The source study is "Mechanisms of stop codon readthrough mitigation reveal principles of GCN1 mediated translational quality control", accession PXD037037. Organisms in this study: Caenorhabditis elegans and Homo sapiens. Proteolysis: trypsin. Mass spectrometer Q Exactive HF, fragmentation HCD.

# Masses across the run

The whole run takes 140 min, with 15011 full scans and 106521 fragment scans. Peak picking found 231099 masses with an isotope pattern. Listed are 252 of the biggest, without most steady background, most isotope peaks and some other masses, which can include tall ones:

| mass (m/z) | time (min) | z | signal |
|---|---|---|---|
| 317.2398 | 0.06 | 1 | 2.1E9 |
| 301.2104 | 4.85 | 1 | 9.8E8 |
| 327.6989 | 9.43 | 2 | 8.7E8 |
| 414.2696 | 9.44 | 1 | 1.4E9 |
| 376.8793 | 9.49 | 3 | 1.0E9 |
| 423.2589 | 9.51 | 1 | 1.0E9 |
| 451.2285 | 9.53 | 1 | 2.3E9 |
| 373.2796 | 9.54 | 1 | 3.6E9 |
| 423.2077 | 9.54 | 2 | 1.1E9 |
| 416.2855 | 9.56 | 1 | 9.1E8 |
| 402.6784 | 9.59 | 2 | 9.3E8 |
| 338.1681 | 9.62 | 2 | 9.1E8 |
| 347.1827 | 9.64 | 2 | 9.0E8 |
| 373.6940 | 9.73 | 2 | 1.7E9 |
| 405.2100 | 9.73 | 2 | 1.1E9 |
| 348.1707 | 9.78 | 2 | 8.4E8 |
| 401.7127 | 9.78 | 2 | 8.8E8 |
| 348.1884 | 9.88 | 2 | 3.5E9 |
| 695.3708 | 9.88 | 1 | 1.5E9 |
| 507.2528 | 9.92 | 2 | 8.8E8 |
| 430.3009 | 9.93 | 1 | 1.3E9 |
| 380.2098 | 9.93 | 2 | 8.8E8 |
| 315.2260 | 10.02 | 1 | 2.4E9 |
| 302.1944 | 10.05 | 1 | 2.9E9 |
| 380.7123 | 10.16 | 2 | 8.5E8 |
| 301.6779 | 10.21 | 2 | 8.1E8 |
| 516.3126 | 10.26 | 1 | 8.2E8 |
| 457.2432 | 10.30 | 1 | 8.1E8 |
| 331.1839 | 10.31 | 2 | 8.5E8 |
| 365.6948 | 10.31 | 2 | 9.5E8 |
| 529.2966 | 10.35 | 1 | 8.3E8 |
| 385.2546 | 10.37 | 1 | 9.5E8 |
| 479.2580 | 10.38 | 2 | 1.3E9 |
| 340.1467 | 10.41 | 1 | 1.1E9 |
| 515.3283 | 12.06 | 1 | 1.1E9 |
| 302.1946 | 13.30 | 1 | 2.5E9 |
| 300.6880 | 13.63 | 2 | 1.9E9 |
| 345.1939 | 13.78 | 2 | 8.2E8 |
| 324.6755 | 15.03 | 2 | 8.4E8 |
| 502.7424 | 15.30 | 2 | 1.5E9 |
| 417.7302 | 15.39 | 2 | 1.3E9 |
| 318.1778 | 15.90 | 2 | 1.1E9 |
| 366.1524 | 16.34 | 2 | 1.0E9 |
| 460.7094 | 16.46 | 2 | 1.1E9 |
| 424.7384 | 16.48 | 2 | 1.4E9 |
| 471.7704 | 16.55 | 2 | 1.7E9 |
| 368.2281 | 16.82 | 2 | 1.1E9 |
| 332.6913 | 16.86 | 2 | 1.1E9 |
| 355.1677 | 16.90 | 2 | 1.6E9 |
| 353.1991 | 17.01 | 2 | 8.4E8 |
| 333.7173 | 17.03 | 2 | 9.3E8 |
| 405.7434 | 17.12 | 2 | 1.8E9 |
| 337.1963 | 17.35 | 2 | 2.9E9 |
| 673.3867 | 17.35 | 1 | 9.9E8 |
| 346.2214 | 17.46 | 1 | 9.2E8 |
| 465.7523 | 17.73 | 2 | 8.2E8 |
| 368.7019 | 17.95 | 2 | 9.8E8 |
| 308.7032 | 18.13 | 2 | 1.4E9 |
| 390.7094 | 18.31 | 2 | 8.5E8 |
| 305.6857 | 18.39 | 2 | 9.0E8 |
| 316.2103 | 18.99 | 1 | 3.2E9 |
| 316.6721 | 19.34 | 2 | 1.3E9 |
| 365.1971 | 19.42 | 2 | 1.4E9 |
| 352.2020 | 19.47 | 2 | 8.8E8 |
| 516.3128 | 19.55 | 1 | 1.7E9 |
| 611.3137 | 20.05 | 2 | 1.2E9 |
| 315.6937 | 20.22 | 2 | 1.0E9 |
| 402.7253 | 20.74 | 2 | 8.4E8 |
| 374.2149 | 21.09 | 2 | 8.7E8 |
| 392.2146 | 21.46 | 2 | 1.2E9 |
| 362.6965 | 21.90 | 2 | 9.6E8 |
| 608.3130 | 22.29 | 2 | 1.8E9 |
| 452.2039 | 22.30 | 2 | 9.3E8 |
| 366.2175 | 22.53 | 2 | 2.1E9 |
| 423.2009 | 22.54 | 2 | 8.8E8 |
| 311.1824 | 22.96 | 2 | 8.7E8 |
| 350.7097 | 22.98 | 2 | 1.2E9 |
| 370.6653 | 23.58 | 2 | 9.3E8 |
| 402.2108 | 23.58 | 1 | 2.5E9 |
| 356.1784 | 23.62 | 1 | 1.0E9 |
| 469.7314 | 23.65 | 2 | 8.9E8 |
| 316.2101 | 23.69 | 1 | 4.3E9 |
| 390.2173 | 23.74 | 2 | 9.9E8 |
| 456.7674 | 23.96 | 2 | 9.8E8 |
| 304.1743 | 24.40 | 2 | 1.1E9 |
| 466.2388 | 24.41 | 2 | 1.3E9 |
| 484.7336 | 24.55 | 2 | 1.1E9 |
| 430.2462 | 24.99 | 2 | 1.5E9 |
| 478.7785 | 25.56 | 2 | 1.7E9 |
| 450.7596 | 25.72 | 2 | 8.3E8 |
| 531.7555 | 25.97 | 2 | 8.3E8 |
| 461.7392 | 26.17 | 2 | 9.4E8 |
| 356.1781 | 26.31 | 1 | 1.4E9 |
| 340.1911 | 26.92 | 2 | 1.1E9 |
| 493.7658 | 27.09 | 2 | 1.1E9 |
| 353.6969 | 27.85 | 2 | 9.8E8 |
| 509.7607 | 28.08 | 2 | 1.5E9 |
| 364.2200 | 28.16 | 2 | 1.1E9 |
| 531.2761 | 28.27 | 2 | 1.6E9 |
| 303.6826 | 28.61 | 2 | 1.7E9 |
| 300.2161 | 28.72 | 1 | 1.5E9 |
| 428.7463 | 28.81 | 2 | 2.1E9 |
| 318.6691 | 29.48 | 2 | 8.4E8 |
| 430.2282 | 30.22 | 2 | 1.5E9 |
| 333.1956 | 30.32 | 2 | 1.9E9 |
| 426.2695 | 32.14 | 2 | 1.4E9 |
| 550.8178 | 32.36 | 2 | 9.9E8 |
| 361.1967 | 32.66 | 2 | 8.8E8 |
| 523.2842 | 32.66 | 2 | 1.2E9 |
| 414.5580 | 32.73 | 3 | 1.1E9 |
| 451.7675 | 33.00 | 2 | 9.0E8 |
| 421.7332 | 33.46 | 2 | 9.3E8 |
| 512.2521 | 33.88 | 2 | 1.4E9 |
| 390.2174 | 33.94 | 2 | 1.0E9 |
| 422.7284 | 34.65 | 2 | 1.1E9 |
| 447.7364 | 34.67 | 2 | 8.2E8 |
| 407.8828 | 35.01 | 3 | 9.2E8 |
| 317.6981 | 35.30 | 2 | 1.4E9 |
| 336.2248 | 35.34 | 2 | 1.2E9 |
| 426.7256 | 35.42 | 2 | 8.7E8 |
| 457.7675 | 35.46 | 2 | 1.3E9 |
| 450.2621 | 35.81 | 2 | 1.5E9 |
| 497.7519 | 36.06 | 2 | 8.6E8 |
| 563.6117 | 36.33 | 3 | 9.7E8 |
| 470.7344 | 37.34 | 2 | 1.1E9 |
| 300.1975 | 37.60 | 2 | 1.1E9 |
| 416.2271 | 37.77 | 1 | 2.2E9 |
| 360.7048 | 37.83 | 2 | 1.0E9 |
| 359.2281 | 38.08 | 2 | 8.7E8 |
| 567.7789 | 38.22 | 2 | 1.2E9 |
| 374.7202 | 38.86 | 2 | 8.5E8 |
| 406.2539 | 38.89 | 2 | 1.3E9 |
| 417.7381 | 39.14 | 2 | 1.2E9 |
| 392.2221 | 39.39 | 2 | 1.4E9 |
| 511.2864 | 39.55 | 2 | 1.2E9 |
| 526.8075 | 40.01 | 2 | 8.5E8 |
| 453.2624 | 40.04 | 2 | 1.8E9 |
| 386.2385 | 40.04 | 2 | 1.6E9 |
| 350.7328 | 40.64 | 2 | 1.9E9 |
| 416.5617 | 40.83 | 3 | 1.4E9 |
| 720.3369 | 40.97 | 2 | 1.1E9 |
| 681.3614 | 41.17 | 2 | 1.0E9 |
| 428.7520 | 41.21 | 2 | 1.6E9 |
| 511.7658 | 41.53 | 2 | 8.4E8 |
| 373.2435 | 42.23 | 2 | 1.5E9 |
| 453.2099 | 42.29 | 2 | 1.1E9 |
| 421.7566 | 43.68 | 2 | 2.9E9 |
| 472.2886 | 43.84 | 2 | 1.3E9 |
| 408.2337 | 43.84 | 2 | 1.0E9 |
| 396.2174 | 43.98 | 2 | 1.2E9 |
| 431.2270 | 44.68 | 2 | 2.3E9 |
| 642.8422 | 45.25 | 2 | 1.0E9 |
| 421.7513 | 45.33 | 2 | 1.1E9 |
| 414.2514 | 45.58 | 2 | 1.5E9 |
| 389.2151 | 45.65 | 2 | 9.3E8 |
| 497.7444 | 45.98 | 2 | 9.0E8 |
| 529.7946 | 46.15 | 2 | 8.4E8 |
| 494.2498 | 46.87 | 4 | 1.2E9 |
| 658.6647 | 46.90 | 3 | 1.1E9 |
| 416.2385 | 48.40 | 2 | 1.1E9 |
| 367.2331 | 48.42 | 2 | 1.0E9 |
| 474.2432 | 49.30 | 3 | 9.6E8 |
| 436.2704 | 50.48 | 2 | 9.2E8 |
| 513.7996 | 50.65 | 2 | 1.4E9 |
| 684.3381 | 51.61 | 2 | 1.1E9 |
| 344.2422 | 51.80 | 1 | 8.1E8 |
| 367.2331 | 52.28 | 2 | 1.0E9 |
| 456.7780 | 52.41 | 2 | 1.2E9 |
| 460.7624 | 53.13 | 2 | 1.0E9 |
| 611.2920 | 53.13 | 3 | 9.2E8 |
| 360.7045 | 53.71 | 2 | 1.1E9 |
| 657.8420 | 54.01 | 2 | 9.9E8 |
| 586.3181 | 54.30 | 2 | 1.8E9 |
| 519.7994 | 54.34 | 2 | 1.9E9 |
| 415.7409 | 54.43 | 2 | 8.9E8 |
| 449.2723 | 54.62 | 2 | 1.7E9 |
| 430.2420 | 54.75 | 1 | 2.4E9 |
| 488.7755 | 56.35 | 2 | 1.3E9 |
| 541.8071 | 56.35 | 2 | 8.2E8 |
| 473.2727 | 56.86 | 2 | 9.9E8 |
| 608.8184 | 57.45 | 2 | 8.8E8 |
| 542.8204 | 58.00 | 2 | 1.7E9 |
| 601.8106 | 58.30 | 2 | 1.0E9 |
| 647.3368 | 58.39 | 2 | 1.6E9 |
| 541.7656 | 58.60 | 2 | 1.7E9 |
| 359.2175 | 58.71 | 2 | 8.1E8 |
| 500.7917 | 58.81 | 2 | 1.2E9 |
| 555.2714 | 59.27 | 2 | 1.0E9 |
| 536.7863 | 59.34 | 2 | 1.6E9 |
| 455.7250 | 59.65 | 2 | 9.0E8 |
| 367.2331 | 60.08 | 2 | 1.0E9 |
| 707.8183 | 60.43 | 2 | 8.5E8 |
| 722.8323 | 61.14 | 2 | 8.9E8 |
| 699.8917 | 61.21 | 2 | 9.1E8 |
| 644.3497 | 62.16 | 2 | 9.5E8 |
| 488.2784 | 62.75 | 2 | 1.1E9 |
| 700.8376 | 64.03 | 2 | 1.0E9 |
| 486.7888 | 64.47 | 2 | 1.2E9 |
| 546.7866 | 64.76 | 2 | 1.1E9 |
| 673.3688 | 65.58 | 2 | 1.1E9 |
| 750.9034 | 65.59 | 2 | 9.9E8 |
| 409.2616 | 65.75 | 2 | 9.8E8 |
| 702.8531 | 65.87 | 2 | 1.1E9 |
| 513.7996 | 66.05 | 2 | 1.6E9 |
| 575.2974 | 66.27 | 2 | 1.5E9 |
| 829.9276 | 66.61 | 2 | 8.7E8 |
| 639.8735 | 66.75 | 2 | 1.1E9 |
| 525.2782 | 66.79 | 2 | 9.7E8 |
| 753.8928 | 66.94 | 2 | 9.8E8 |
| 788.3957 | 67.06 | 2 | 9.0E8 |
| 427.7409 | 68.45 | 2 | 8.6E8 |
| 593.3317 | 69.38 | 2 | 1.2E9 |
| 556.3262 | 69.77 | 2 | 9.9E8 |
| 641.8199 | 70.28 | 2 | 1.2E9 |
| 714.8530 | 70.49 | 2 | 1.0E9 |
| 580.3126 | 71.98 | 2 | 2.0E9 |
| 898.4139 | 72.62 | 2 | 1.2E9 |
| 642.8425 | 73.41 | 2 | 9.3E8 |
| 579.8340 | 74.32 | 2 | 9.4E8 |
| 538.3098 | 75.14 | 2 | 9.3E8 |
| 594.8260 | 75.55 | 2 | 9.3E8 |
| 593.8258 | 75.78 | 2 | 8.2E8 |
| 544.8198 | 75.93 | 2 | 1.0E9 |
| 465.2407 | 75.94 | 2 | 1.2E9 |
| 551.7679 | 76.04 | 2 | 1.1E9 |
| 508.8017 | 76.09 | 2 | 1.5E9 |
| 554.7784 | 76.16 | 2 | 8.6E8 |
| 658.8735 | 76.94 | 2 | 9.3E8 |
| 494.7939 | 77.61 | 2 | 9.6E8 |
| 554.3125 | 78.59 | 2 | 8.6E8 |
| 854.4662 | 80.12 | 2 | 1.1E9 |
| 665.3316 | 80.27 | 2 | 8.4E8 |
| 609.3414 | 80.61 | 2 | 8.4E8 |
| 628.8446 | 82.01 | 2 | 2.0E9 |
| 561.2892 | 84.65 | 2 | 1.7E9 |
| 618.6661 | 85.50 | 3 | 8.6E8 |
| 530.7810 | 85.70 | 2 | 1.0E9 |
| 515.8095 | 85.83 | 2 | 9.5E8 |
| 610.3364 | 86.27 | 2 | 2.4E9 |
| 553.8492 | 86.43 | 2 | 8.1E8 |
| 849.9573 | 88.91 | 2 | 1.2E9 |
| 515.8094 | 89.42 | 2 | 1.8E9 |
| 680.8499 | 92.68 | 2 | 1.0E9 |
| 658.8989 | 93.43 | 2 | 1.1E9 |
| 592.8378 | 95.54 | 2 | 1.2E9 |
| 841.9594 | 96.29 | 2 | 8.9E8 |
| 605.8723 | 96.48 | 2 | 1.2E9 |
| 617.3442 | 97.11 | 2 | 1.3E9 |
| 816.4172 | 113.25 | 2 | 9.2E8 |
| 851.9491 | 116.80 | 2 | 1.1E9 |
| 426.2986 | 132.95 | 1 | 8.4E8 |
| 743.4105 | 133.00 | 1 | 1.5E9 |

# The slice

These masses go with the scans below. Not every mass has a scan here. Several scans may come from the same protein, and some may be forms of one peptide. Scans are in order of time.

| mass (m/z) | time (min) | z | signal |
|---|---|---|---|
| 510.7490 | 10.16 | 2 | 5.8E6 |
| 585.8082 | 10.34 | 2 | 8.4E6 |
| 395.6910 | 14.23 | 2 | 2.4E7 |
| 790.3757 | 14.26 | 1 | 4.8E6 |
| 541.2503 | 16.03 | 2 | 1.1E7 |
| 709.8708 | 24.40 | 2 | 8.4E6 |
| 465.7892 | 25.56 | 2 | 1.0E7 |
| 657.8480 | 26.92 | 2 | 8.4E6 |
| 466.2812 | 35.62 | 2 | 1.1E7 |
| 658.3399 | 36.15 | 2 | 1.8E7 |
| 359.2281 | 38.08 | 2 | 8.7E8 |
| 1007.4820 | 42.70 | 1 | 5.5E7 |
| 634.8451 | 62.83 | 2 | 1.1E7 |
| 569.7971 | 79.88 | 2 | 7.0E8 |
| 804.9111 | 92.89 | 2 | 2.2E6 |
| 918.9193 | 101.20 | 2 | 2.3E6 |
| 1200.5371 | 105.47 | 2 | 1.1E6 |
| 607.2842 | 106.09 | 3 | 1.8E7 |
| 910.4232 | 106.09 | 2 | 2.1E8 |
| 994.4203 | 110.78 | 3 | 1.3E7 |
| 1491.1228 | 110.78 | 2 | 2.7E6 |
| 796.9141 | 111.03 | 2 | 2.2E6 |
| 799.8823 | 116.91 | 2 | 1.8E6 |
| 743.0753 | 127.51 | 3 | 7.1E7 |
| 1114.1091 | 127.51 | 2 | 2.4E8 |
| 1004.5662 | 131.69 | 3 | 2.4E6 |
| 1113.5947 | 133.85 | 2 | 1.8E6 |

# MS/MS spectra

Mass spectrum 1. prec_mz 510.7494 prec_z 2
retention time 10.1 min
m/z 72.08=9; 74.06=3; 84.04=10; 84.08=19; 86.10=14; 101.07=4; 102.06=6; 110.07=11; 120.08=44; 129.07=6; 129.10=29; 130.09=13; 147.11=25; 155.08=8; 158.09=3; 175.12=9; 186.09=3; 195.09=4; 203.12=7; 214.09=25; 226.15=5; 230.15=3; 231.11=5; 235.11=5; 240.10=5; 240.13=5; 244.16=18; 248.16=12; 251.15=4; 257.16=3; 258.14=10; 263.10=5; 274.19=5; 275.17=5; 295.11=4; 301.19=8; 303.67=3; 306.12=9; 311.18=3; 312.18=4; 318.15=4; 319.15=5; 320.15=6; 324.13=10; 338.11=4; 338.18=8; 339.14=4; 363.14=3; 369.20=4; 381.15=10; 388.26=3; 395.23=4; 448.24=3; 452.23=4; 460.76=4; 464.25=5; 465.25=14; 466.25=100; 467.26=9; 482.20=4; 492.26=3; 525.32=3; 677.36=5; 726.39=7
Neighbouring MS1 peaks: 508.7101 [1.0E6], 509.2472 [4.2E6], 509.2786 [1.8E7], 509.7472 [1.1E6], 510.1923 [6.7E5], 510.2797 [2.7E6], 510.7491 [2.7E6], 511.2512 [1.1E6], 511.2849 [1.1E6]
Ranking:
* FM[Oxidation]NSHLQK, probability 80%
Fragment ions: 147.11 y1, 275.17 y2, 388.26 y3, 525.32 y4, 726.39 y6, 295.11 b2, 129.10 y1-H2O, 130.09 y1-NH3, 257.16 y2-H2O, 258.14 y2-NH3, 231.11 b2-CH4SO, 338.18 SHL internal, 339.14 NSH internal, 452.23 NSHL internal, 84.04 imm(Q-NH3), 84.08 imm(K-NH3), 86.10 imm(L/I), 101.07 imm(Q), 110.07 imm(H), 120.08 imm(F)

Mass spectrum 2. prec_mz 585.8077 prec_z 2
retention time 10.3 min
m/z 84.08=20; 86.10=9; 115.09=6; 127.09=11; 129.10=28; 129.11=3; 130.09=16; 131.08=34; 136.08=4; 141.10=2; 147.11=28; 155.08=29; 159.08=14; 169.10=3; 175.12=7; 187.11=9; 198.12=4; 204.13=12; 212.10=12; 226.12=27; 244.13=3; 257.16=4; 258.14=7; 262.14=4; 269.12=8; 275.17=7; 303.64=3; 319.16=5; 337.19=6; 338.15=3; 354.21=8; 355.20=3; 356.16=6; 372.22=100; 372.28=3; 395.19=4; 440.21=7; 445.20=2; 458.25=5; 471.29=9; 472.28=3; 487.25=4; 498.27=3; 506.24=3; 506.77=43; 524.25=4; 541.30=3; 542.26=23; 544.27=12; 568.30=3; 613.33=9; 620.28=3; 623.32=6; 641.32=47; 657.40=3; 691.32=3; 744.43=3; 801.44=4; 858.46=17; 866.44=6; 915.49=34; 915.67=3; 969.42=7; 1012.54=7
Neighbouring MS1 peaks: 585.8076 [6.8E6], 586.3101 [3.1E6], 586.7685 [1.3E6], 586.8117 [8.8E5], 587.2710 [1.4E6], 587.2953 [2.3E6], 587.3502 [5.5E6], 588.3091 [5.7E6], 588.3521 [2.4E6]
Ranking:
* SAPGGGSK[Carboxymethyl]VPQK, probability 75%
Fragment ions: 147.11 y1, 275.17 y2, 372.22 y3, 471.29 y4, 744.43 y6, 801.44 y7, 858.46 y8, 915.49 y9, 458.25 y9(2+), 1012.54 y10, 506.77 y10(2+), 159.08 b2, 129.10 y1-H2O, 130.09 y1-NH3, 257.16 y2-H2O, 258.14 y2-NH3, 354.21 y3-H2O, 355.20 y3-NH3, 440.21 b10-NH3(2+), 131.08 a2, 127.09 PG-CO internal, 141.10 AP-CO internal, 155.08 PG internal, 169.10 AP internal, 198.12 PQ-CO internal, 212.10 PGG internal, 226.12 PQ internal, 269.12 PGGG internal, 356.16 PGGGS internal, 542.26 PGGGSK[Carboxymethyl] internal, 84.08 imm(K-NH3)

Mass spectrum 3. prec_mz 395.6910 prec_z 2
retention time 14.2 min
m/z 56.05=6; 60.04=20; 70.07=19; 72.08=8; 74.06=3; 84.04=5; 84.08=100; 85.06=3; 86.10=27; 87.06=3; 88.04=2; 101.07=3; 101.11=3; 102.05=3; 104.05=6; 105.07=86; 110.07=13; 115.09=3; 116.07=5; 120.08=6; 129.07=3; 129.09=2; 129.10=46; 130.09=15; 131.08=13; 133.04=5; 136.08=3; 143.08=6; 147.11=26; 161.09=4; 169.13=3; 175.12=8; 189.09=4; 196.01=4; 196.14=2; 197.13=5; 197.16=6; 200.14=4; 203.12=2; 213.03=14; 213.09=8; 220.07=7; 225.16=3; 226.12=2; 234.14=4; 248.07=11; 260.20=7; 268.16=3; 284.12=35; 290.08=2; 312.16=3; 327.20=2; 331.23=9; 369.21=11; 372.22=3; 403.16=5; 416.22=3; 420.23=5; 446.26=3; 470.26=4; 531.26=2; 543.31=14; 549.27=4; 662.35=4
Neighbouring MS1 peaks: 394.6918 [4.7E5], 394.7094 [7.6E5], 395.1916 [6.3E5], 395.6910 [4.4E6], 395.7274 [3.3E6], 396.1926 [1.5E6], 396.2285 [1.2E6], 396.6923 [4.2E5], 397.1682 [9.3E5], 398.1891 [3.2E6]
Ranking:
* SC[Carbamidomethyl]PDAIK, probability 99%
Fragment ions: 147.11 y1, 260.20 y2, 331.23 y3, 446.26 y4, 543.31 y5, 248.07 b2, 129.10 y1-H2O, 130.09 y1-NH3, 60.04 a1, 220.07 a2, 284.12 PDA internal, 70.07 imm(P), 84.08 imm(K-NH3), 86.10 imm(L/I), 88.04 imm(D), 101.11 imm(K), 133.04 imm(C(cam))

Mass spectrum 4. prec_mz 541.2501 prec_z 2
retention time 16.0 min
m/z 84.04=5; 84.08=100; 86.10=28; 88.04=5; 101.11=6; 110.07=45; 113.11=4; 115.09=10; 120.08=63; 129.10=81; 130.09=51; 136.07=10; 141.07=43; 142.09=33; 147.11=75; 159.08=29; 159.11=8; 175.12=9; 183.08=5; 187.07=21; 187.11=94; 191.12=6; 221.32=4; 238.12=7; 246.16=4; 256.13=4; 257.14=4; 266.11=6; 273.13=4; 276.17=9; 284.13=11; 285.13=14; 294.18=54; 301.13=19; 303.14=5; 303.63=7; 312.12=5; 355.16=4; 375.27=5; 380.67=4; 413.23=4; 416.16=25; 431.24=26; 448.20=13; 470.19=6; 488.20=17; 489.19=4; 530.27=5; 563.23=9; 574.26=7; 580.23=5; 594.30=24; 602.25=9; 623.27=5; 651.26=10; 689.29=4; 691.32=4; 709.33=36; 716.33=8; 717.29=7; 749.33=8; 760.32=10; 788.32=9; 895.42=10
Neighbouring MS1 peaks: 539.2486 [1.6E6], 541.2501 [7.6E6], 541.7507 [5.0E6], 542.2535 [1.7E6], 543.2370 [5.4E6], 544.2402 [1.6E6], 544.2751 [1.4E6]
Ranking:
* ADK[Carboxymethyl]DYHFK, probability 75%
Fragment ions: 147.11 y1, 294.18 y2, 431.24 y3, 594.30 y4, 709.33 y5, 895.42 y6, 187.07 b2, 488.20 b4, 651.26 b5, 788.32 b6, 129.10 y1-H2O, 130.09 y1-NH3, 276.17 y2-H2O, 413.23 y3-H2O, 691.32 y5-H2O, 355.16 b3-H2O, 470.19 b4-H2O, 159.08 a2, 623.27 a5, 760.32 a6, 257.14 HF-CO internal, 273.13 YH-CO internal, 285.13 HF internal, 301.13 YH internal, 416.16 DYH internal, 563.23 DYHF internal, 580.23 DK[Carboxymethyl]DY internal, 602.25 K[Carboxymethyl]DYH internal, 84.08 imm(K-NH3), 88.04 imm(D), 101.11 imm(K), 110.07 imm(H), 120.08 imm(F), 136.07 imm(Y)

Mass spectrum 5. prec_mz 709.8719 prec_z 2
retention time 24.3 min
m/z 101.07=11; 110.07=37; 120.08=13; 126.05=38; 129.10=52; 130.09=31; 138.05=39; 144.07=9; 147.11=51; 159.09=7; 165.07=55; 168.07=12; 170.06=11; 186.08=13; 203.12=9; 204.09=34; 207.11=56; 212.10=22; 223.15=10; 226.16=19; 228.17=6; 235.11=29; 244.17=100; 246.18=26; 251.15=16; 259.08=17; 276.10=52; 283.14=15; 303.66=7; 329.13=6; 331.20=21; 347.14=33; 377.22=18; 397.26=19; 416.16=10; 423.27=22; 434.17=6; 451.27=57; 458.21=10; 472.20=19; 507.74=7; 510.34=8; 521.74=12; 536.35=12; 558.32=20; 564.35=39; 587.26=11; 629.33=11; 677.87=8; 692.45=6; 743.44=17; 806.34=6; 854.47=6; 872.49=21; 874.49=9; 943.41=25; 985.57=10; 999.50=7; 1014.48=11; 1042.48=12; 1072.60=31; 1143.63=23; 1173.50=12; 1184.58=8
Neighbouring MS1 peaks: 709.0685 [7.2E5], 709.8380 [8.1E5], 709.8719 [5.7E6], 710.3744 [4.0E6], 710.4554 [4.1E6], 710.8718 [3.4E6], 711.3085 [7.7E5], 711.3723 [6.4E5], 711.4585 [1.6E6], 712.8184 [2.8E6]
Ranking:
* M[Oxidation]QASIEK[Carbamidomethyl]GGSLPK, probability 75%
Fragment ions: 147.11 y1, 244.17 y2, 558.32 y6, 743.44 y7, 872.49 y8, 985.57 y9, 1072.60 y10, 1143.63 y11, 276.10 b2, 347.14 b3, 434.17 b4, 129.10 y1-H2O, 130.09 y1-NH3, 226.16 y2-H2O, 854.47 y8-H2O, 212.10 b2-CH4SO, 259.08 b2-NH3, 283.14 b3-CH4SO, 329.13 b3-H2O, 416.16 b4-H2O, 677.87 parent-CH4SO(2+), 101.07 imm(Q)

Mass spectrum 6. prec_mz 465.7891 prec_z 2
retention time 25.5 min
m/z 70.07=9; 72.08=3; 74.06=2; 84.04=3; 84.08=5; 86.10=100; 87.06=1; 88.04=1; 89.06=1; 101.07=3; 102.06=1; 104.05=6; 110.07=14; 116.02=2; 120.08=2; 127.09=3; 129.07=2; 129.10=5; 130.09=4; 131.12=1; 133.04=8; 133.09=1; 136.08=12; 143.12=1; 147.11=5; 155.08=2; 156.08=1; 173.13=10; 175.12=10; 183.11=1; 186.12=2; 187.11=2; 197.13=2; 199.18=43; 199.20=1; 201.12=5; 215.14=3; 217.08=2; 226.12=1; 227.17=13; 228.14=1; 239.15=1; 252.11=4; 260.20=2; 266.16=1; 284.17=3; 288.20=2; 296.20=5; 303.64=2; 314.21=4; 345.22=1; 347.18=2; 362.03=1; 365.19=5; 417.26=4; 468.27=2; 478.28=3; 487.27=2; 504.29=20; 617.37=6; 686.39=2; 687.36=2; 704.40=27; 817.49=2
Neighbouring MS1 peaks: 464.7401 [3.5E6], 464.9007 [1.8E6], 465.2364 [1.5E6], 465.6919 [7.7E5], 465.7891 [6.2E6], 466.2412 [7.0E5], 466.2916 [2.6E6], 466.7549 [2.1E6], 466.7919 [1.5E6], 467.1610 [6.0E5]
Ranking:
* LLSISGK[Carbamidomethyl]R, probability 75%
Fragment ions: 175.12 y1, 417.26 y3, 504.29 y4, 617.37 y5, 704.40 y6, 817.49 y7, 227.17 b2, 314.21 b3, 487.27 y4-NH3, 686.39 y6-H2O, 296.20 b3-H2O, 199.18 a2, 173.13 LS-CO internal, 183.11 LS-H2O internal, 201.12 LS internal, 86.10 imm(L/I)

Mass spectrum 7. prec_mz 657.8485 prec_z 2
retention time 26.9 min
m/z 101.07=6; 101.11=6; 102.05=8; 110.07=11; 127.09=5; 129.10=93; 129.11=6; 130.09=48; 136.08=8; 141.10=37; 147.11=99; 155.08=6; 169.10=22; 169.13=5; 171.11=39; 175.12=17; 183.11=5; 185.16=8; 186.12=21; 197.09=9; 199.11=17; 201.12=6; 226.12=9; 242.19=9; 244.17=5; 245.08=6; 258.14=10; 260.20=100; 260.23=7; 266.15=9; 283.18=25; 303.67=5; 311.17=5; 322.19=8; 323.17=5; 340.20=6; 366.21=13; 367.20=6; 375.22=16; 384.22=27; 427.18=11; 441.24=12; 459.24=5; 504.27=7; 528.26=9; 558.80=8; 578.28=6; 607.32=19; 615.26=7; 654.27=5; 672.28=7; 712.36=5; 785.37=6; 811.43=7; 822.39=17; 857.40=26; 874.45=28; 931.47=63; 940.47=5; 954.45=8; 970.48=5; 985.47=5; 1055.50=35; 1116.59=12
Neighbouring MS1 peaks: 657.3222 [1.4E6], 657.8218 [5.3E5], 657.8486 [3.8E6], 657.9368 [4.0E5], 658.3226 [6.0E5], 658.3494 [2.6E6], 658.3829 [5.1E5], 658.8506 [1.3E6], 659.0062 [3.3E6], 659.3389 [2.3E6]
Ranking:
* TPK[Carbamidomethyl]GPSSVEDIK, probability 90%
Fragment ions: 147.11 y1, 260.20 y2, 375.22 y3, 504.27 y4, 874.45 y8, 931.47 y9, 1116.59 y10, 558.80 y10(2+), 607.32 y11(2+), 199.11 b2, 384.22 b3, 441.24 b4, 712.36 b7, 811.43 b8, 940.47 b9, 1055.50 b10, 528.26 b10(2+), 129.10 y1-H2O, 130.09 y1-NH3, 242.19 y2-H2O, 366.21 b3-H2O, 367.20 b3-NH3, 171.11 a2, 127.09 GP-CO internal, 155.08 GP internal, 245.08 ED internal, 283.18 PK[Carbamidomethyl] internal, 340.20 PK[Carbamidomethyl]G internal, 615.26 PSSVED internal, 101.11 imm(K), 102.05 imm(E)

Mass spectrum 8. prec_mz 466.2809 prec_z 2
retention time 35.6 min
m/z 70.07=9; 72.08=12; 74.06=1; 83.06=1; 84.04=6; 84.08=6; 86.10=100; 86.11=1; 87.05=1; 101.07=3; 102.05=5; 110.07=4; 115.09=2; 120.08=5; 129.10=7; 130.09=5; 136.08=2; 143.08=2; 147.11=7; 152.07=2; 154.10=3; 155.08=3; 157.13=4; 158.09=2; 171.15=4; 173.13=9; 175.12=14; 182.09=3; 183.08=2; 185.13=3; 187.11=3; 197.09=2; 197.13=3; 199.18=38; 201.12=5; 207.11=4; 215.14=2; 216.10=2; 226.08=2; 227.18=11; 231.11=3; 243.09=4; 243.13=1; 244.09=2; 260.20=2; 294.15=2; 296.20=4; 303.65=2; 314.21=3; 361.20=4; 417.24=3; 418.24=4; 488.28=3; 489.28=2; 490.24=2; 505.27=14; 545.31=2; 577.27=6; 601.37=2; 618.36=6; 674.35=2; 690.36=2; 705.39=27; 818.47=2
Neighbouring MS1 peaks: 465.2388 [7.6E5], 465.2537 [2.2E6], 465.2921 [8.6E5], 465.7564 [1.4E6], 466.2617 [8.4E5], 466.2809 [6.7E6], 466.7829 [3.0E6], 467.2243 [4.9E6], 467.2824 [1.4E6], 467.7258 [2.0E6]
Ranking:
* LLSISGK[Carboxymethyl]R, probability 75%
Fragment ions: 175.12 y1, 418.24 y3, 505.27 y4, 618.36 y5, 705.39 y6, 818.47 y7, 227.18 b2, 314.21 b3, 158.09 y1-NH3, 296.20 b3-H2O, 199.18 a2, 173.13 LS-CO internal, 201.12 LS internal, 86.10 imm(L/I)

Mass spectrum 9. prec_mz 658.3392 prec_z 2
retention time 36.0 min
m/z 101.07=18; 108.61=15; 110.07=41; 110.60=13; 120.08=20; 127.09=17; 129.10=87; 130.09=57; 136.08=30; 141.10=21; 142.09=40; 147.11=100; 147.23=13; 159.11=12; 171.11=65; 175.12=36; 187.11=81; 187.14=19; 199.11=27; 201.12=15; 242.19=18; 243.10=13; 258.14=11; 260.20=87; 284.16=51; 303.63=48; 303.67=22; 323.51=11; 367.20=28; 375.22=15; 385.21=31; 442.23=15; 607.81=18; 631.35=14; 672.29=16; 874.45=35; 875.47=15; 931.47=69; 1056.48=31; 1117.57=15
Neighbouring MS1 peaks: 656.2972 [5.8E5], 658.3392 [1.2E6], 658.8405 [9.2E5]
Compared with scan 7, the neutral mass is about 0.98 Da heavier. The peaks in common include scan 7's b2, y1, y2, y3, y8 and y9. Moved by the same mass, divided by the ion's charge: scan 7's b3 to 385.21, b4 to 442.23, b10 to 1056.48, y10 to 1117.57, y11(2+) to 607.81.
Ranking:
* TPK[Carboxymethyl]GPSSVEDIK, probability 75%
Fragment ions: 147.11 y1, 260.20 y2, 375.22 y3, 874.45 y8, 931.47 y9, 1117.57 y10, 607.81 y11(2+), 199.11 b2, 385.21 b3, 442.23 b4, 1056.48 b10, 129.10 y1-H2O, 130.09 y1-NH3, 242.19 y2-H2O, 367.20 b3-H2O, 171.11 a2, 159.11 SV-CO internal, 187.11 SV internal, 284.16 PK[Carboxymethyl] internal

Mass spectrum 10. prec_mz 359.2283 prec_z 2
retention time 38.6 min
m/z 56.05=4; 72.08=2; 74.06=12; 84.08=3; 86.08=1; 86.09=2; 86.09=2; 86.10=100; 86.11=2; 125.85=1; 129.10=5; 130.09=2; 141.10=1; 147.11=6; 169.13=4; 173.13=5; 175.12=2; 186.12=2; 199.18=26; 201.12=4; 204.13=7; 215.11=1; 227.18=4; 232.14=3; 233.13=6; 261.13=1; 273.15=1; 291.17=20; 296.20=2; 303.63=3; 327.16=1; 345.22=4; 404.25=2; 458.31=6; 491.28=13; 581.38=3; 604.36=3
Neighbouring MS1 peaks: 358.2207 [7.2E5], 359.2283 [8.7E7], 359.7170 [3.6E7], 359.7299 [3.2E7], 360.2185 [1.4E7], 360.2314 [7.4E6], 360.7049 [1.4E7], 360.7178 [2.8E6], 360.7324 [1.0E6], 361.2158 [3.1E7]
Ranking:
* LLSISGK, probability 50%
* LLSLSGK, probability 50%
Fragment ions (first sequence): 147.11 y1, 204.13 y2, 291.17 y3, 404.25 y4, 491.28 y5, 604.36 y6, 227.18 b2, 129.10 y1-H2O, 130.09 y1-NH3, 186.12 y2-H2O, 273.15 y3-H2O, 296.20 b3-H2O, 199.18 a2, 173.13 LS-CO internal, 201.12 LS internal, 84.08 imm(K-NH3), 86.10 imm(L/I)

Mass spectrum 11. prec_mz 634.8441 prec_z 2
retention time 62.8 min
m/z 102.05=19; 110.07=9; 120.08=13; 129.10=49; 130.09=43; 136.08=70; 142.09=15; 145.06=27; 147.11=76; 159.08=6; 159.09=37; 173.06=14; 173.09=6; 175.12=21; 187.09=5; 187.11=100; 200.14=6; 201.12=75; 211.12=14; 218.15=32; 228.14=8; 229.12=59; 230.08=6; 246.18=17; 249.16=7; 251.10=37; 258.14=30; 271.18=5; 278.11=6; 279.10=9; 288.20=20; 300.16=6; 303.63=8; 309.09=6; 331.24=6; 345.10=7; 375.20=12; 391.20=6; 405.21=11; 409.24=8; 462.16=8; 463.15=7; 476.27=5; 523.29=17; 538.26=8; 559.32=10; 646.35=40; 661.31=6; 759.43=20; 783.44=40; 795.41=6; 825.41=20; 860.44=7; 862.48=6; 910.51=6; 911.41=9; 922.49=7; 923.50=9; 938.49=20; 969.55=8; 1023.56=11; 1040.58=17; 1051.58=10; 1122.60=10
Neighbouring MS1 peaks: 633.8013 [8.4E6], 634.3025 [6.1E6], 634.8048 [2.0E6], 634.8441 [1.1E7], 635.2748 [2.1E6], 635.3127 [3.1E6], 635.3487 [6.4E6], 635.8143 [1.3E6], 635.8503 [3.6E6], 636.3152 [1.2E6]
Ranking:
* VEAK[Carboxymethyl]FINYVK, probability 75%
Fragment ions: 147.11 y1, 246.18 y2, 409.24 y3, 523.29 y4, 783.44 y6, 969.55 y7, 1040.58 y8, 229.12 b2, 300.16 b3, 860.44 b7, 1122.60 b9, 129.10 y1-H2O, 130.09 y1-NH3, 1023.56 y8-NH3, 201.12 a2, 375.20 FIN internal, 405.21 AK[Carboxymethyl]F internal, 538.26 FINY internal, 102.05 imm(E), 120.08 imm(F), 136.08 imm(Y)

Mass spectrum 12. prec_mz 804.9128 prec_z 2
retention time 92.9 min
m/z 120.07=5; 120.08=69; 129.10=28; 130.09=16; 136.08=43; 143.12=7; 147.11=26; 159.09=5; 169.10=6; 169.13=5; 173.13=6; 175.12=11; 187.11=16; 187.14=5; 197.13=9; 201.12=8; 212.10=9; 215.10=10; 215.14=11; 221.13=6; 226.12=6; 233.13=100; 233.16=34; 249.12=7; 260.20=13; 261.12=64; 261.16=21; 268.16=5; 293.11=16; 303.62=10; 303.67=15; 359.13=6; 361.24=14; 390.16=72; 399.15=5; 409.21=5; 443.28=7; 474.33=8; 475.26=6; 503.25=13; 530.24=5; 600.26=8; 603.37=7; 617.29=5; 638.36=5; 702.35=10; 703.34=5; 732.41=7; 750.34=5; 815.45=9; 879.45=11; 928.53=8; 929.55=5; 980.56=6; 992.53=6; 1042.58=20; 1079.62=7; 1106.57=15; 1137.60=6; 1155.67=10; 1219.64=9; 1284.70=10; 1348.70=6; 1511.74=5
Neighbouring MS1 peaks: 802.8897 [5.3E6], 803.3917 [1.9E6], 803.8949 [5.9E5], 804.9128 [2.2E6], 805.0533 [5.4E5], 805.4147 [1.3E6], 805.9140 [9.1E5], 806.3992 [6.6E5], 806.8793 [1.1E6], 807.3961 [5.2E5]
Ranking:
* PYEINLM[Oxidation]EELTLK, probability 99%
Fragment ions: 147.11 y1, 260.20 y2, 361.24 y3, 474.33 y4, 603.37 y5, 732.41 y6, 879.45 y7, 992.53 y8, 1106.57 y9, 1219.64 y10, 1348.70 y11, 1511.74 y12, 261.12 b2, 390.16 b3, 503.25 b4, 617.29 b5, 129.10 y1-H2O, 130.09 y1-NH3, 815.45 y7-CH4SO, 928.53 y8-CH4SO, 1042.58 y9-CH4SO, 1284.70 y11-CH4SO, 600.26 b5-NH3, 233.13 a2, 187.14 LT-CO internal, 197.13 LT-H2O internal, 215.14 LT internal, 293.11 YE internal, 136.08 imm(Y)

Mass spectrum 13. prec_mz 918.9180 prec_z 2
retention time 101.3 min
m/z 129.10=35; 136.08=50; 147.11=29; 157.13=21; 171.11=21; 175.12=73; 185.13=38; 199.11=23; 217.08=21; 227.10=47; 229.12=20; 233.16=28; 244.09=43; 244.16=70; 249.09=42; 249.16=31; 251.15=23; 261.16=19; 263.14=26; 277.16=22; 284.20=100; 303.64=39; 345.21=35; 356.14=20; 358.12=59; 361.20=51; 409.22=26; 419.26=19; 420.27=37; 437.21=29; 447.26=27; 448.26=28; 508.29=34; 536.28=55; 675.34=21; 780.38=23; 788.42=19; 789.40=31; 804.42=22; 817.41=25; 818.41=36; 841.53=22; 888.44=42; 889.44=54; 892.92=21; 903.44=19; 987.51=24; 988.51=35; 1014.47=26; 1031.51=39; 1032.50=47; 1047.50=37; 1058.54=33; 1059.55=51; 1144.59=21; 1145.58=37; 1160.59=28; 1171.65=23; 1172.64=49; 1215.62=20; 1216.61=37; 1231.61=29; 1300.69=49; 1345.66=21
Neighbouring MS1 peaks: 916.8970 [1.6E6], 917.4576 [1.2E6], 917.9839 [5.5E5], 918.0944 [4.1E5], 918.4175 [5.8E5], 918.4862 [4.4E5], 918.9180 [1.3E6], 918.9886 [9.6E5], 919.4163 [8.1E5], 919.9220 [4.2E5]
Ranking:
* M[Oxidation]TDQEAIQ[Deamidated]DLWQWR, probability 70%
* M[Oxidation]TDQEAIQDLWQWR as its M+1 isotope, probability 15%
Fragment ions (first sequence): 175.12 y1, 361.20 y2, 675.34 y4, 788.42 y5, 903.44 y6, 1032.50 y7, 1145.58 y8, 1216.61 y9, 1345.66 y10, 249.09 b2, 1014.47 y7-H2O

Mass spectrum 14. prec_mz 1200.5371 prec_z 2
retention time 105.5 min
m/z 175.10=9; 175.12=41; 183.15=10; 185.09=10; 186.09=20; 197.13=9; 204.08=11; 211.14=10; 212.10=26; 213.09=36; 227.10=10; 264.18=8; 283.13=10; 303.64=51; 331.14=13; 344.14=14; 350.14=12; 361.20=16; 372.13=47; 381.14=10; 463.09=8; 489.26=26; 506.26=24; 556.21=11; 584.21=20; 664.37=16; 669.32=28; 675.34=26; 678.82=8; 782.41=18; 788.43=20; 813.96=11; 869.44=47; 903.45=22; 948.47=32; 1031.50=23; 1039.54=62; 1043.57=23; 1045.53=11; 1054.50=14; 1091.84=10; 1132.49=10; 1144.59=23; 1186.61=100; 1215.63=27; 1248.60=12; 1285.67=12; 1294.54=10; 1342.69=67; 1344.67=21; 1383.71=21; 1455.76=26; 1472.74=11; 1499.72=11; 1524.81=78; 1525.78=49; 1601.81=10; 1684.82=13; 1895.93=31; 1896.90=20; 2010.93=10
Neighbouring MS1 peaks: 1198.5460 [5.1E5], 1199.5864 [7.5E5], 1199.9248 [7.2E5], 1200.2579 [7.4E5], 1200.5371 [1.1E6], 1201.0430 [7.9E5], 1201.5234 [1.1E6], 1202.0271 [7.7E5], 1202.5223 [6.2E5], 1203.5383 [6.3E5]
Ranking:
* N[Deamidated]C[Carbamidomethyl]FRMTDQEAIQDLWQWR as its M+2 isotope, probability 80%
* NC[Carbamidomethyl]FRMTDQEAIQDLWQWR as its M+3 isotope, probability 5%
Fragment ions (first sequence): 175.12 y1, 361.20 y2, 489.26 y3, 675.34 y4, 788.43 y5, 903.45 y6, 1031.50 y7, 1144.59 y8, 1215.63 y9, 1344.67 y10, 1472.74 y11

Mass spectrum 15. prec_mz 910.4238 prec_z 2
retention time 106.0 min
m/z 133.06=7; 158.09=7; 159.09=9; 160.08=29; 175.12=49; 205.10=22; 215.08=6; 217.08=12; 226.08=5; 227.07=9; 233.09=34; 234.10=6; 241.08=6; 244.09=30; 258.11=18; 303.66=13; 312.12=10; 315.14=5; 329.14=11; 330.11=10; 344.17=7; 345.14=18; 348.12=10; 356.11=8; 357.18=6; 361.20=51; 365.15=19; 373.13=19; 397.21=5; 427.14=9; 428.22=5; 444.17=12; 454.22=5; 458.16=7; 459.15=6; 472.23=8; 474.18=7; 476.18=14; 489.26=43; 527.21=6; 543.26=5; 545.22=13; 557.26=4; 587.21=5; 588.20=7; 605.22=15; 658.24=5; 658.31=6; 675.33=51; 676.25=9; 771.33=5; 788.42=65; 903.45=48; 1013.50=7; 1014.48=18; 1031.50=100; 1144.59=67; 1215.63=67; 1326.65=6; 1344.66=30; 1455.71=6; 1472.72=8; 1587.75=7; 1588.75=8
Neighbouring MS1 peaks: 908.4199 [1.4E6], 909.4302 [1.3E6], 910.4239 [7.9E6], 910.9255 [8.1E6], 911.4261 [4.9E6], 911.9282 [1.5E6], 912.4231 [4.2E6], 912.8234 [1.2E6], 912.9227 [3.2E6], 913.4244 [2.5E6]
Ranking:
* MTDQEAIQDLWQWR, probability 99%
Fragment ions: 175.12 y1, 361.20 y2, 489.26 y3, 675.33 y4, 788.42 y5, 903.45 y6, 1031.50 y7, 1144.59 y8, 1215.63 y9, 1344.66 y10, 1472.72 y11, 1587.75 y12, 233.09 b2, 348.12 b3, 476.18 b4, 605.22 b5, 676.25 b6, 158.09 y1-NH3, 344.17 y2-NH3, 472.23 y3-NH3, 658.31 y4-NH3, 1013.50 y7-H2O, 1014.48 y7-NH3, 1326.65 y10-H2O, 1455.71 y11-NH3, 215.08 b2-H2O, 330.11 b3-H2O, 459.15 b4-NH3, 587.21 b5-H2O, 588.20 b5-NH3, 771.33 b7-H2O, 205.10 a2, 217.08 TD internal, 244.09 DQ internal, 258.11 QE internal, 315.14 WQ internal, 329.14 QEA internal, 345.14 TDQ internal, 357.18 IQD internal, 373.13 DQE internal, 444.17 DQEA internal, 474.18 TDQE internal, 543.26 QDLW internal, 159.09 imm(W), 1588.75 y12 M+1

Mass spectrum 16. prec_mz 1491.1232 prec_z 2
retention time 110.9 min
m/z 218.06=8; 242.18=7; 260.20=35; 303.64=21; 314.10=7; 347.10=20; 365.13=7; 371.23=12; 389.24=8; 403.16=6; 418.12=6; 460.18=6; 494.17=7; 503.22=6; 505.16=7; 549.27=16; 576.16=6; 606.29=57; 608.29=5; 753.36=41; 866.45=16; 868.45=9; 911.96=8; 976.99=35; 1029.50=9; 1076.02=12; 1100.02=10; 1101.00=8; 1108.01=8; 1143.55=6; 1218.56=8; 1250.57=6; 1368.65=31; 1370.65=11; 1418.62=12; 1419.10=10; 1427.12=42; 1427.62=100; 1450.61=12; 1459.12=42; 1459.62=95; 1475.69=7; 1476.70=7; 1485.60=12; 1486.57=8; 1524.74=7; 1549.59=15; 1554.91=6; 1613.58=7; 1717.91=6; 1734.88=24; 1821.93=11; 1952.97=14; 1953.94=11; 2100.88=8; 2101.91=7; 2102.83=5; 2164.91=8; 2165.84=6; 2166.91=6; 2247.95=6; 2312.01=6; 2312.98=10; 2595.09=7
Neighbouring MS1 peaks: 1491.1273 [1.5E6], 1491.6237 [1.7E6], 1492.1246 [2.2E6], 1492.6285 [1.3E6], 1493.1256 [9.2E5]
Ranking:
* [Acetyl]-MEDSM[Oxidation]DM[Oxidation]DMSPLRPQNYLFGC[Carbamidomethyl]ELK, probability 98%
Fragment ions: 260.20 y2, 389.24 y3, 549.27 y4, 606.29 y5, 753.36 y6, 866.45 y7, 1029.50 y8, 1143.55 y9, 1368.65 y11, 1524.74 y12, 1734.88 y14, 1821.93 y15, 1952.97 y16, 976.99 y16(2+), 1108.01 y18(2+), 418.12 b3, 505.16 b4, 1613.58 b13, 242.18 y2-H2O, 371.23 y3-H2O, 1076.02 y18-CH4SO(2+), 2312.01 y19-H2O, 1549.59 b13-CH4SO, 1459.12 parent-CH4SO(2+), 347.10 GC[Carbamidomethyl]E internal, 365.13 FGC[Carbamidomethyl] internal, 403.16 C[Carbamidomethyl]EL internal, 460.18 GC[Carbamidomethyl]EL internal, 494.17 FGC[Carbamidomethyl]E internal, 503.22 PQNY internal, 1459.62 parent-CH4SO(2+) M+1

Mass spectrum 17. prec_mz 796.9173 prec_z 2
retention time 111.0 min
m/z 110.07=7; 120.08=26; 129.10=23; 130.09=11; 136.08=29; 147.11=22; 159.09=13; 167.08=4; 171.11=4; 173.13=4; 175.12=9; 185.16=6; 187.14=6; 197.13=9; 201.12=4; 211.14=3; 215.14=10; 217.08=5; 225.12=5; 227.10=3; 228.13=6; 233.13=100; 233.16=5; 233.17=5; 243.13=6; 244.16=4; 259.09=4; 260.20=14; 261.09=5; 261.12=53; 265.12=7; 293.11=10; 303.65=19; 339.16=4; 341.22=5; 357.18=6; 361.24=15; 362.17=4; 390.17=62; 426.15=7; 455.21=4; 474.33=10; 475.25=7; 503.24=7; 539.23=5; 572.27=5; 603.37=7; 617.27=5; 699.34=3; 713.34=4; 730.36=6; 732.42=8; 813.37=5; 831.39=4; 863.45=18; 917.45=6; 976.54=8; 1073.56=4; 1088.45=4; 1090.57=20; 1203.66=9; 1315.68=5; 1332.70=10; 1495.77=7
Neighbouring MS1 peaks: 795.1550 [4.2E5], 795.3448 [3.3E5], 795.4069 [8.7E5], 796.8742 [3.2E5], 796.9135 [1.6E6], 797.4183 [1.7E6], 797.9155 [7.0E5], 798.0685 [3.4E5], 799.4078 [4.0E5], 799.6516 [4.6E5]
Relative to scan 12, this peptide measures about 15.99 Da lighter. Recurring here: that scan's b3, b4, y1, y2, y3, y4, y5 and y6. Moved by the same mass: scan 12's y7 to 863.45, y8 to 976.54, y9 to 1090.57, y10 to 1203.66, y11 to 1332.70.
Ranking:
* PYEINLMEELTLK, probability 99%
Fragment ions: 147.11 y1, 260.20 y2, 361.24 y3, 474.33 y4, 603.37 y5, 732.42 y6, 863.45 y7, 976.54 y8, 1090.57 y9, 1203.66 y10, 1332.70 y11, 1495.77 y12, 261.12 b2, 390.17 b3, 503.24 b4, 129.10 y1-H2O, 130.09 y1-NH3, 1073.56 y9-NH3, 1315.68 y11-NH3, 233.13 a2, 362.17 a3, 187.14 LT-CO internal, 197.13 LT-H2O internal, 215.14 LT internal, 225.12 EI-H2O internal, 228.13 IN internal, 243.13 EI internal, 259.09 EE internal, 265.12 YE-CO internal, 293.11 YE internal, 339.16 EIN-H2O internal, 341.22 INL internal, 357.18 EIN internal, 136.08 imm(Y)

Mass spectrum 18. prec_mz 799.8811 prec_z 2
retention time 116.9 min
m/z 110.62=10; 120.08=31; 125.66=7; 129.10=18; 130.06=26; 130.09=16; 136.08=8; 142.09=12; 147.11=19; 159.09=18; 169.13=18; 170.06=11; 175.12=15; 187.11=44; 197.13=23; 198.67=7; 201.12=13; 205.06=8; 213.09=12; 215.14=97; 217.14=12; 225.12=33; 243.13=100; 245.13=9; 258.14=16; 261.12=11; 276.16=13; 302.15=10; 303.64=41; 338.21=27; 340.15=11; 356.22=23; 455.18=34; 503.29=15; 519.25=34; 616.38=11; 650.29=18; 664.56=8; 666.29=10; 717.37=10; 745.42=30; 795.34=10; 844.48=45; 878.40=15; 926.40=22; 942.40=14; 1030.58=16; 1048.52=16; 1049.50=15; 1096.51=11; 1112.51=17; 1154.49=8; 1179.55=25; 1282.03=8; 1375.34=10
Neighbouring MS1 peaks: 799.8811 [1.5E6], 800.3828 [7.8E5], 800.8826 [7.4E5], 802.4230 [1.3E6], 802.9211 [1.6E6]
Ranking:
* ELLMGIFEM[Oxidation]GWEK, probability 98%
Fragment ions: 147.11 y1, 276.16 y2, 519.25 y4, 666.29 y5, 795.34 y6, 942.40 y7, 1112.51 y9, 243.13 b2, 356.22 b3, 129.10 y1-H2O, 130.09 y1-NH3, 258.14 y2-H2O, 1179.55 y10-CH4SO, 225.12 b2-H2O, 338.21 b3-H2O, 215.14 a2, 205.06 M[Oxidation]G internal, 217.14 LM-CO internal, 245.13 LM internal, 302.15 LMG internal, 120.08 imm(F), 159.09 imm(W)

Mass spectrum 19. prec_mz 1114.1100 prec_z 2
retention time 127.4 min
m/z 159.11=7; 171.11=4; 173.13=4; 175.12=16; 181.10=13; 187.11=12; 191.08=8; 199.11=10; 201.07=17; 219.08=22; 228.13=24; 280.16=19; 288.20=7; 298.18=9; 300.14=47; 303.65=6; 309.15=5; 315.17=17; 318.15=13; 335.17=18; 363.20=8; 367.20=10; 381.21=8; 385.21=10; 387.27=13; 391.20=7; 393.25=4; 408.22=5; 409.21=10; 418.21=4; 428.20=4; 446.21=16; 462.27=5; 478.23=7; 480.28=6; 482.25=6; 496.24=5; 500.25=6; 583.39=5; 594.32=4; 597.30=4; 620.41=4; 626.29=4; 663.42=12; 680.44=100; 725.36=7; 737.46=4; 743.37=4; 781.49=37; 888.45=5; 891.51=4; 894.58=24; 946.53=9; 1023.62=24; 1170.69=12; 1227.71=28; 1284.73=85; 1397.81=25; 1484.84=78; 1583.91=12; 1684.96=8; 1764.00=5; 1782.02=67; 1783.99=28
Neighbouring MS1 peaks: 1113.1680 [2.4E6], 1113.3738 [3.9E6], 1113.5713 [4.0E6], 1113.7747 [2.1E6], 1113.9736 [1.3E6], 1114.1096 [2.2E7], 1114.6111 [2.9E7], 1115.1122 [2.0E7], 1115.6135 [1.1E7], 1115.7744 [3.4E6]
Ranking:
* MSVQPTVSLGGFEITPPVVLR, probability 99%
Fragment ions: 175.12 y1, 288.20 y2, 387.27 y3, 583.39 y5, 680.44 y6, 781.49 y7, 894.58 y8, 1023.62 y9, 1170.69 y10, 1227.71 y11, 1284.73 y12, 1397.81 y13, 1484.84 y14, 1583.91 y15, 1684.96 y16, 1782.02 y17, 891.51 y17(2+), 219.08 b2, 318.15 b3, 446.21 b4, 743.37 b7, 663.42 y6-NH3, 1764.00 y17-H2O, 946.53 y18-H2O(2+), 201.07 b2-H2O, 300.14 b3-H2O, 428.20 b4-H2O, 626.29 b6-H2O, 725.36 b7-H2O, 191.08 a2, 418.21 a4, 159.11 SV-CO internal, 171.11 LG internal, 181.10 PT-H2O internal, 187.11 SV internal, 199.11 PT internal, 228.13 VQ internal, 280.16 PTV-H2O internal, 298.18 PTV internal, 315.17 SVQ internal, 385.21 PTVS internal, 393.25 PPVV internal

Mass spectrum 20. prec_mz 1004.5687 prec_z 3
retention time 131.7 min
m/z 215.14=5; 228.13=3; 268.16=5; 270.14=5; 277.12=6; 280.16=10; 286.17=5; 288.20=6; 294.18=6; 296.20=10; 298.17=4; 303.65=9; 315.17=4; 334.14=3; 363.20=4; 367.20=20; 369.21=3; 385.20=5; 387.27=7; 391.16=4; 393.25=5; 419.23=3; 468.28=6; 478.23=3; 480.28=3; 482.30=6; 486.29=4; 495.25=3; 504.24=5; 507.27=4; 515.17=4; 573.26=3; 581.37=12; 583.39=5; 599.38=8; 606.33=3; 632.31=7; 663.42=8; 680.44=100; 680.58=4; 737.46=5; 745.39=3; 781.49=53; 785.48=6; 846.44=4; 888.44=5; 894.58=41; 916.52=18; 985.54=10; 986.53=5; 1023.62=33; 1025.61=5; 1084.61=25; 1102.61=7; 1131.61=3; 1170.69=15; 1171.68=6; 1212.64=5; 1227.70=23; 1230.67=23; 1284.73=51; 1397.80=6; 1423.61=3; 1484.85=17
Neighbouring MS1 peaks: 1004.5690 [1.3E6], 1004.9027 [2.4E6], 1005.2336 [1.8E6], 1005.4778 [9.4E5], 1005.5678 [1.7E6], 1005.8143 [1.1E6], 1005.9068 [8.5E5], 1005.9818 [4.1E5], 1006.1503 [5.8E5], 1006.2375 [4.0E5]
Relative to scan 19, the neutral mass is about 784.48 Da heavier. Recurring here: scan 19's y7, y8, y9, y10, y11, y12, y13 and y14. Moved by the same mass: that scan's b3 to 1102.61 (b10 here), b4 to 1230.67 (b11 here).
Ranking:
* VTLATLK[Carboxymethyl]MSVQPTVSLGGFEITPPVVLR, probability 75%
Fragment ions: 288.20 y2, 387.27 y3, 583.39 y5, 680.44 y6, 781.49 y7, 894.58 y8, 1023.62 y9, 1170.69 y10, 1227.70 y11, 1284.73 y12, 1397.80 y13, 1484.85 y14, 486.29 b5, 599.38 b6, 785.48 b7, 393.25 b7(2+), 916.52 b8, 1102.61 b10, 1230.67 b11, 663.42 y6-NH3, 296.20 b3-H2O, 468.28 b5-H2O, 581.37 b6-H2O, 985.54 b9-H2O, 986.53 b9-NH3, 1084.61 b10-H2O, 1212.64 b11-H2O, 215.14 TL internal, 228.13 VQ internal, 268.16 TLA-H2O internal, 277.12 FE internal, 280.16 PTV-H2O internal, 286.17 TLA internal, 294.18 PPV internal, 298.17 PTV internal, 315.17 SVQ internal, 334.14 GFE internal, 385.20 PTVS internal, 391.16 GGFE internal, 504.24 K[Carboxymethyl]MSV internal

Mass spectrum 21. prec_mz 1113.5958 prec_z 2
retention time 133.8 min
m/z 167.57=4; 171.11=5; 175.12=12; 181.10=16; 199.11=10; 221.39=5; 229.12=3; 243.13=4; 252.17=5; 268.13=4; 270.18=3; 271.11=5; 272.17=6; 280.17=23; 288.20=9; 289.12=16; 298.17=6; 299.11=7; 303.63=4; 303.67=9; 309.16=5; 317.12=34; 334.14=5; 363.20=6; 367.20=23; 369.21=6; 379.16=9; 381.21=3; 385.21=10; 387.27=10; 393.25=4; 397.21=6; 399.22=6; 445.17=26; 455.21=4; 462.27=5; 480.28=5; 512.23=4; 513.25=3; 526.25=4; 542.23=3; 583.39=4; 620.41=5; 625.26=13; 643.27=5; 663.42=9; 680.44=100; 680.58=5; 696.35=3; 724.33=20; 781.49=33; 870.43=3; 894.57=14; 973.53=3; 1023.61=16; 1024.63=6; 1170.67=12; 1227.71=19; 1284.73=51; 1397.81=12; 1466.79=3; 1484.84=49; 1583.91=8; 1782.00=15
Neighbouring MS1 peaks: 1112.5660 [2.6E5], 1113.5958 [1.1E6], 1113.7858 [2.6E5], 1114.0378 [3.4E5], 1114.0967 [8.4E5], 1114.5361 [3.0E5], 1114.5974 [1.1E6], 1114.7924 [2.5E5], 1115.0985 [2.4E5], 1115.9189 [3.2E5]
Ranking:
* M[Oxidation]SVQ[Ammonia-loss]PTVSLGGFEITPPVVLR, probability 30%
Fragment ions: 175.12 y1, 288.20 y2, 387.27 y3, 583.39 y5, 680.44 y6, 781.49 y7, 894.57 y8, 1023.61 y9, 1170.67 y10, 1227.71 y11, 1284.73 y12, 1397.81 y13, 1484.84 y14, 1583.91 y15, 1782.00 y17, 334.14 b3, 445.17 b4, 542.23 b5, 643.27 b6, 663.42 y6-NH3, 625.26 b6-H2O, 724.33 b7-H2O, 171.11 LG internal, 181.10 PT-H2O internal, 199.11 PT internal, 243.13 EI internal, 280.17 PTV-H2O internal, 298.17 PTV internal, 385.21 PTVS internal, 393.25 PPVV internal

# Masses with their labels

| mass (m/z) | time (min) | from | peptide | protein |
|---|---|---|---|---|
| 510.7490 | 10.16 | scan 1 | FM[Oxidation]NSHLQK (uncertain) | DDX6, if the peptide is right |
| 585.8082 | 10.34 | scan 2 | SAPGGGSK[Carboxymethyl]VPQK (uncertain) | NPM1, if the peptide is right |
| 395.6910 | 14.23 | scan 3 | SC[Carbamidomethyl]PDAIK | CD9 |
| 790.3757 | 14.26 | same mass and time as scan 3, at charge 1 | SC[Carbamidomethyl]PDAIK | CD9 |
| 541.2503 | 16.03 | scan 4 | ADK[Carboxymethyl]DYHFK (uncertain) | NPM1, if the peptide is right |
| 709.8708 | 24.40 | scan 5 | M[Oxidation]QASIEK[Carbamidomethyl]GGSLPK (uncertain) | NPM1, if the peptide is right |
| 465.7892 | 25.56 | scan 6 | LLSISGK[Carbamidomethyl]R (uncertain) | NPM1, if the peptide is right |
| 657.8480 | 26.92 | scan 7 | TPK[Carbamidomethyl]GPSSVEDIK | NPM1 |
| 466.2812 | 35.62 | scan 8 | LLSISGK[Carboxymethyl]R (uncertain) | NPM1, if the peptide is right |
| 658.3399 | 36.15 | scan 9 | TPK[Carboxymethyl]GPSSVEDIK (uncertain) | NPM1, if the peptide is right |
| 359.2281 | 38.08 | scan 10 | LLSISGK (I or L uncertain) | NPM1 (or a close relative) |
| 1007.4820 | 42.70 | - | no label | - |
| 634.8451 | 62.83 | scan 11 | VEAK[Carboxymethyl]FINYVK (uncertain) | NPM1, if the peptide is right |
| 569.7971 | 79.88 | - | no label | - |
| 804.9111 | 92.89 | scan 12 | PYEINLM[Oxidation]EELTLK | DDX6 |
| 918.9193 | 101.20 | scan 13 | M[Oxidation]TDQEAIQ[Deamidated]DLWQWR (uncertain) | NPM1 |
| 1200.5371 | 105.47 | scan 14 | N[Deamidated]C[Carbamidomethyl]FRMTDQEAIQDLWQWR as its M+2 isotope (uncertain) | NPM1 |
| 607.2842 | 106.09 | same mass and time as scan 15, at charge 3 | MTDQEAIQDLWQWR | NPM1 |
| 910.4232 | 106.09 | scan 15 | MTDQEAIQDLWQWR | NPM1 |
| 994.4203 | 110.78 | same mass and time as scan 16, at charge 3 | [Acetyl]-MEDSM[Oxidation]DM[Oxidation]DMSPLRPQNYLFGC[Carbamidomethyl]ELK | NPM1 |
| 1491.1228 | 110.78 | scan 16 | [Acetyl]-MEDSM[Oxidation]DM[Oxidation]DMSPLRPQNYLFGC[Carbamidomethyl]ELK | NPM1 |
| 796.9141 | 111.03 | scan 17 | PYEINLMEELTLK | DDX6 |
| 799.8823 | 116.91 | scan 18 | ELLMGIFEM[Oxidation]GWEK | DDX6 |
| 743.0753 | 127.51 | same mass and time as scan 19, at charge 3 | MSVQPTVSLGGFEITPPVVLR | NPM1 |
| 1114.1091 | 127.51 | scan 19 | MSVQPTVSLGGFEITPPVVLR | NPM1 |
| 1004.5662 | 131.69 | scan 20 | VTLATLK[Carboxymethyl]MSVQPTVSLGGFEITPPVVLR (uncertain) | NPM1, if the peptide is right |
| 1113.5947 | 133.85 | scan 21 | M[Oxidation]SVQ[Ammonia-loss]PTVSLGGFEITPPVVLR (only a guess) | NPM1, if the peptide is right |

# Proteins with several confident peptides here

- Scans 7, 10, 13, 14, 15, 16 and 19: 6 peptides of Nucleophosmin (NPM1, P06748, Homo sapiens). These scans cover residues 1-24, 81-101, 135-141, 237-248 and 274-291 of its 294 residues. 1 of the peptides could also come from a close relative. Scans 2, 4, 5, 6, 8, 9, 11, 20 and 21 may belong here too.
- Scans 12, 17 and 18: 2 peptides of Probable ATP-dependent RNA helicase DDX6 (DDX6, P26196, Homo sapiens). These scans cover residues 106-118 and 295-307 of its 483 residues. Scan 1 may belong here too.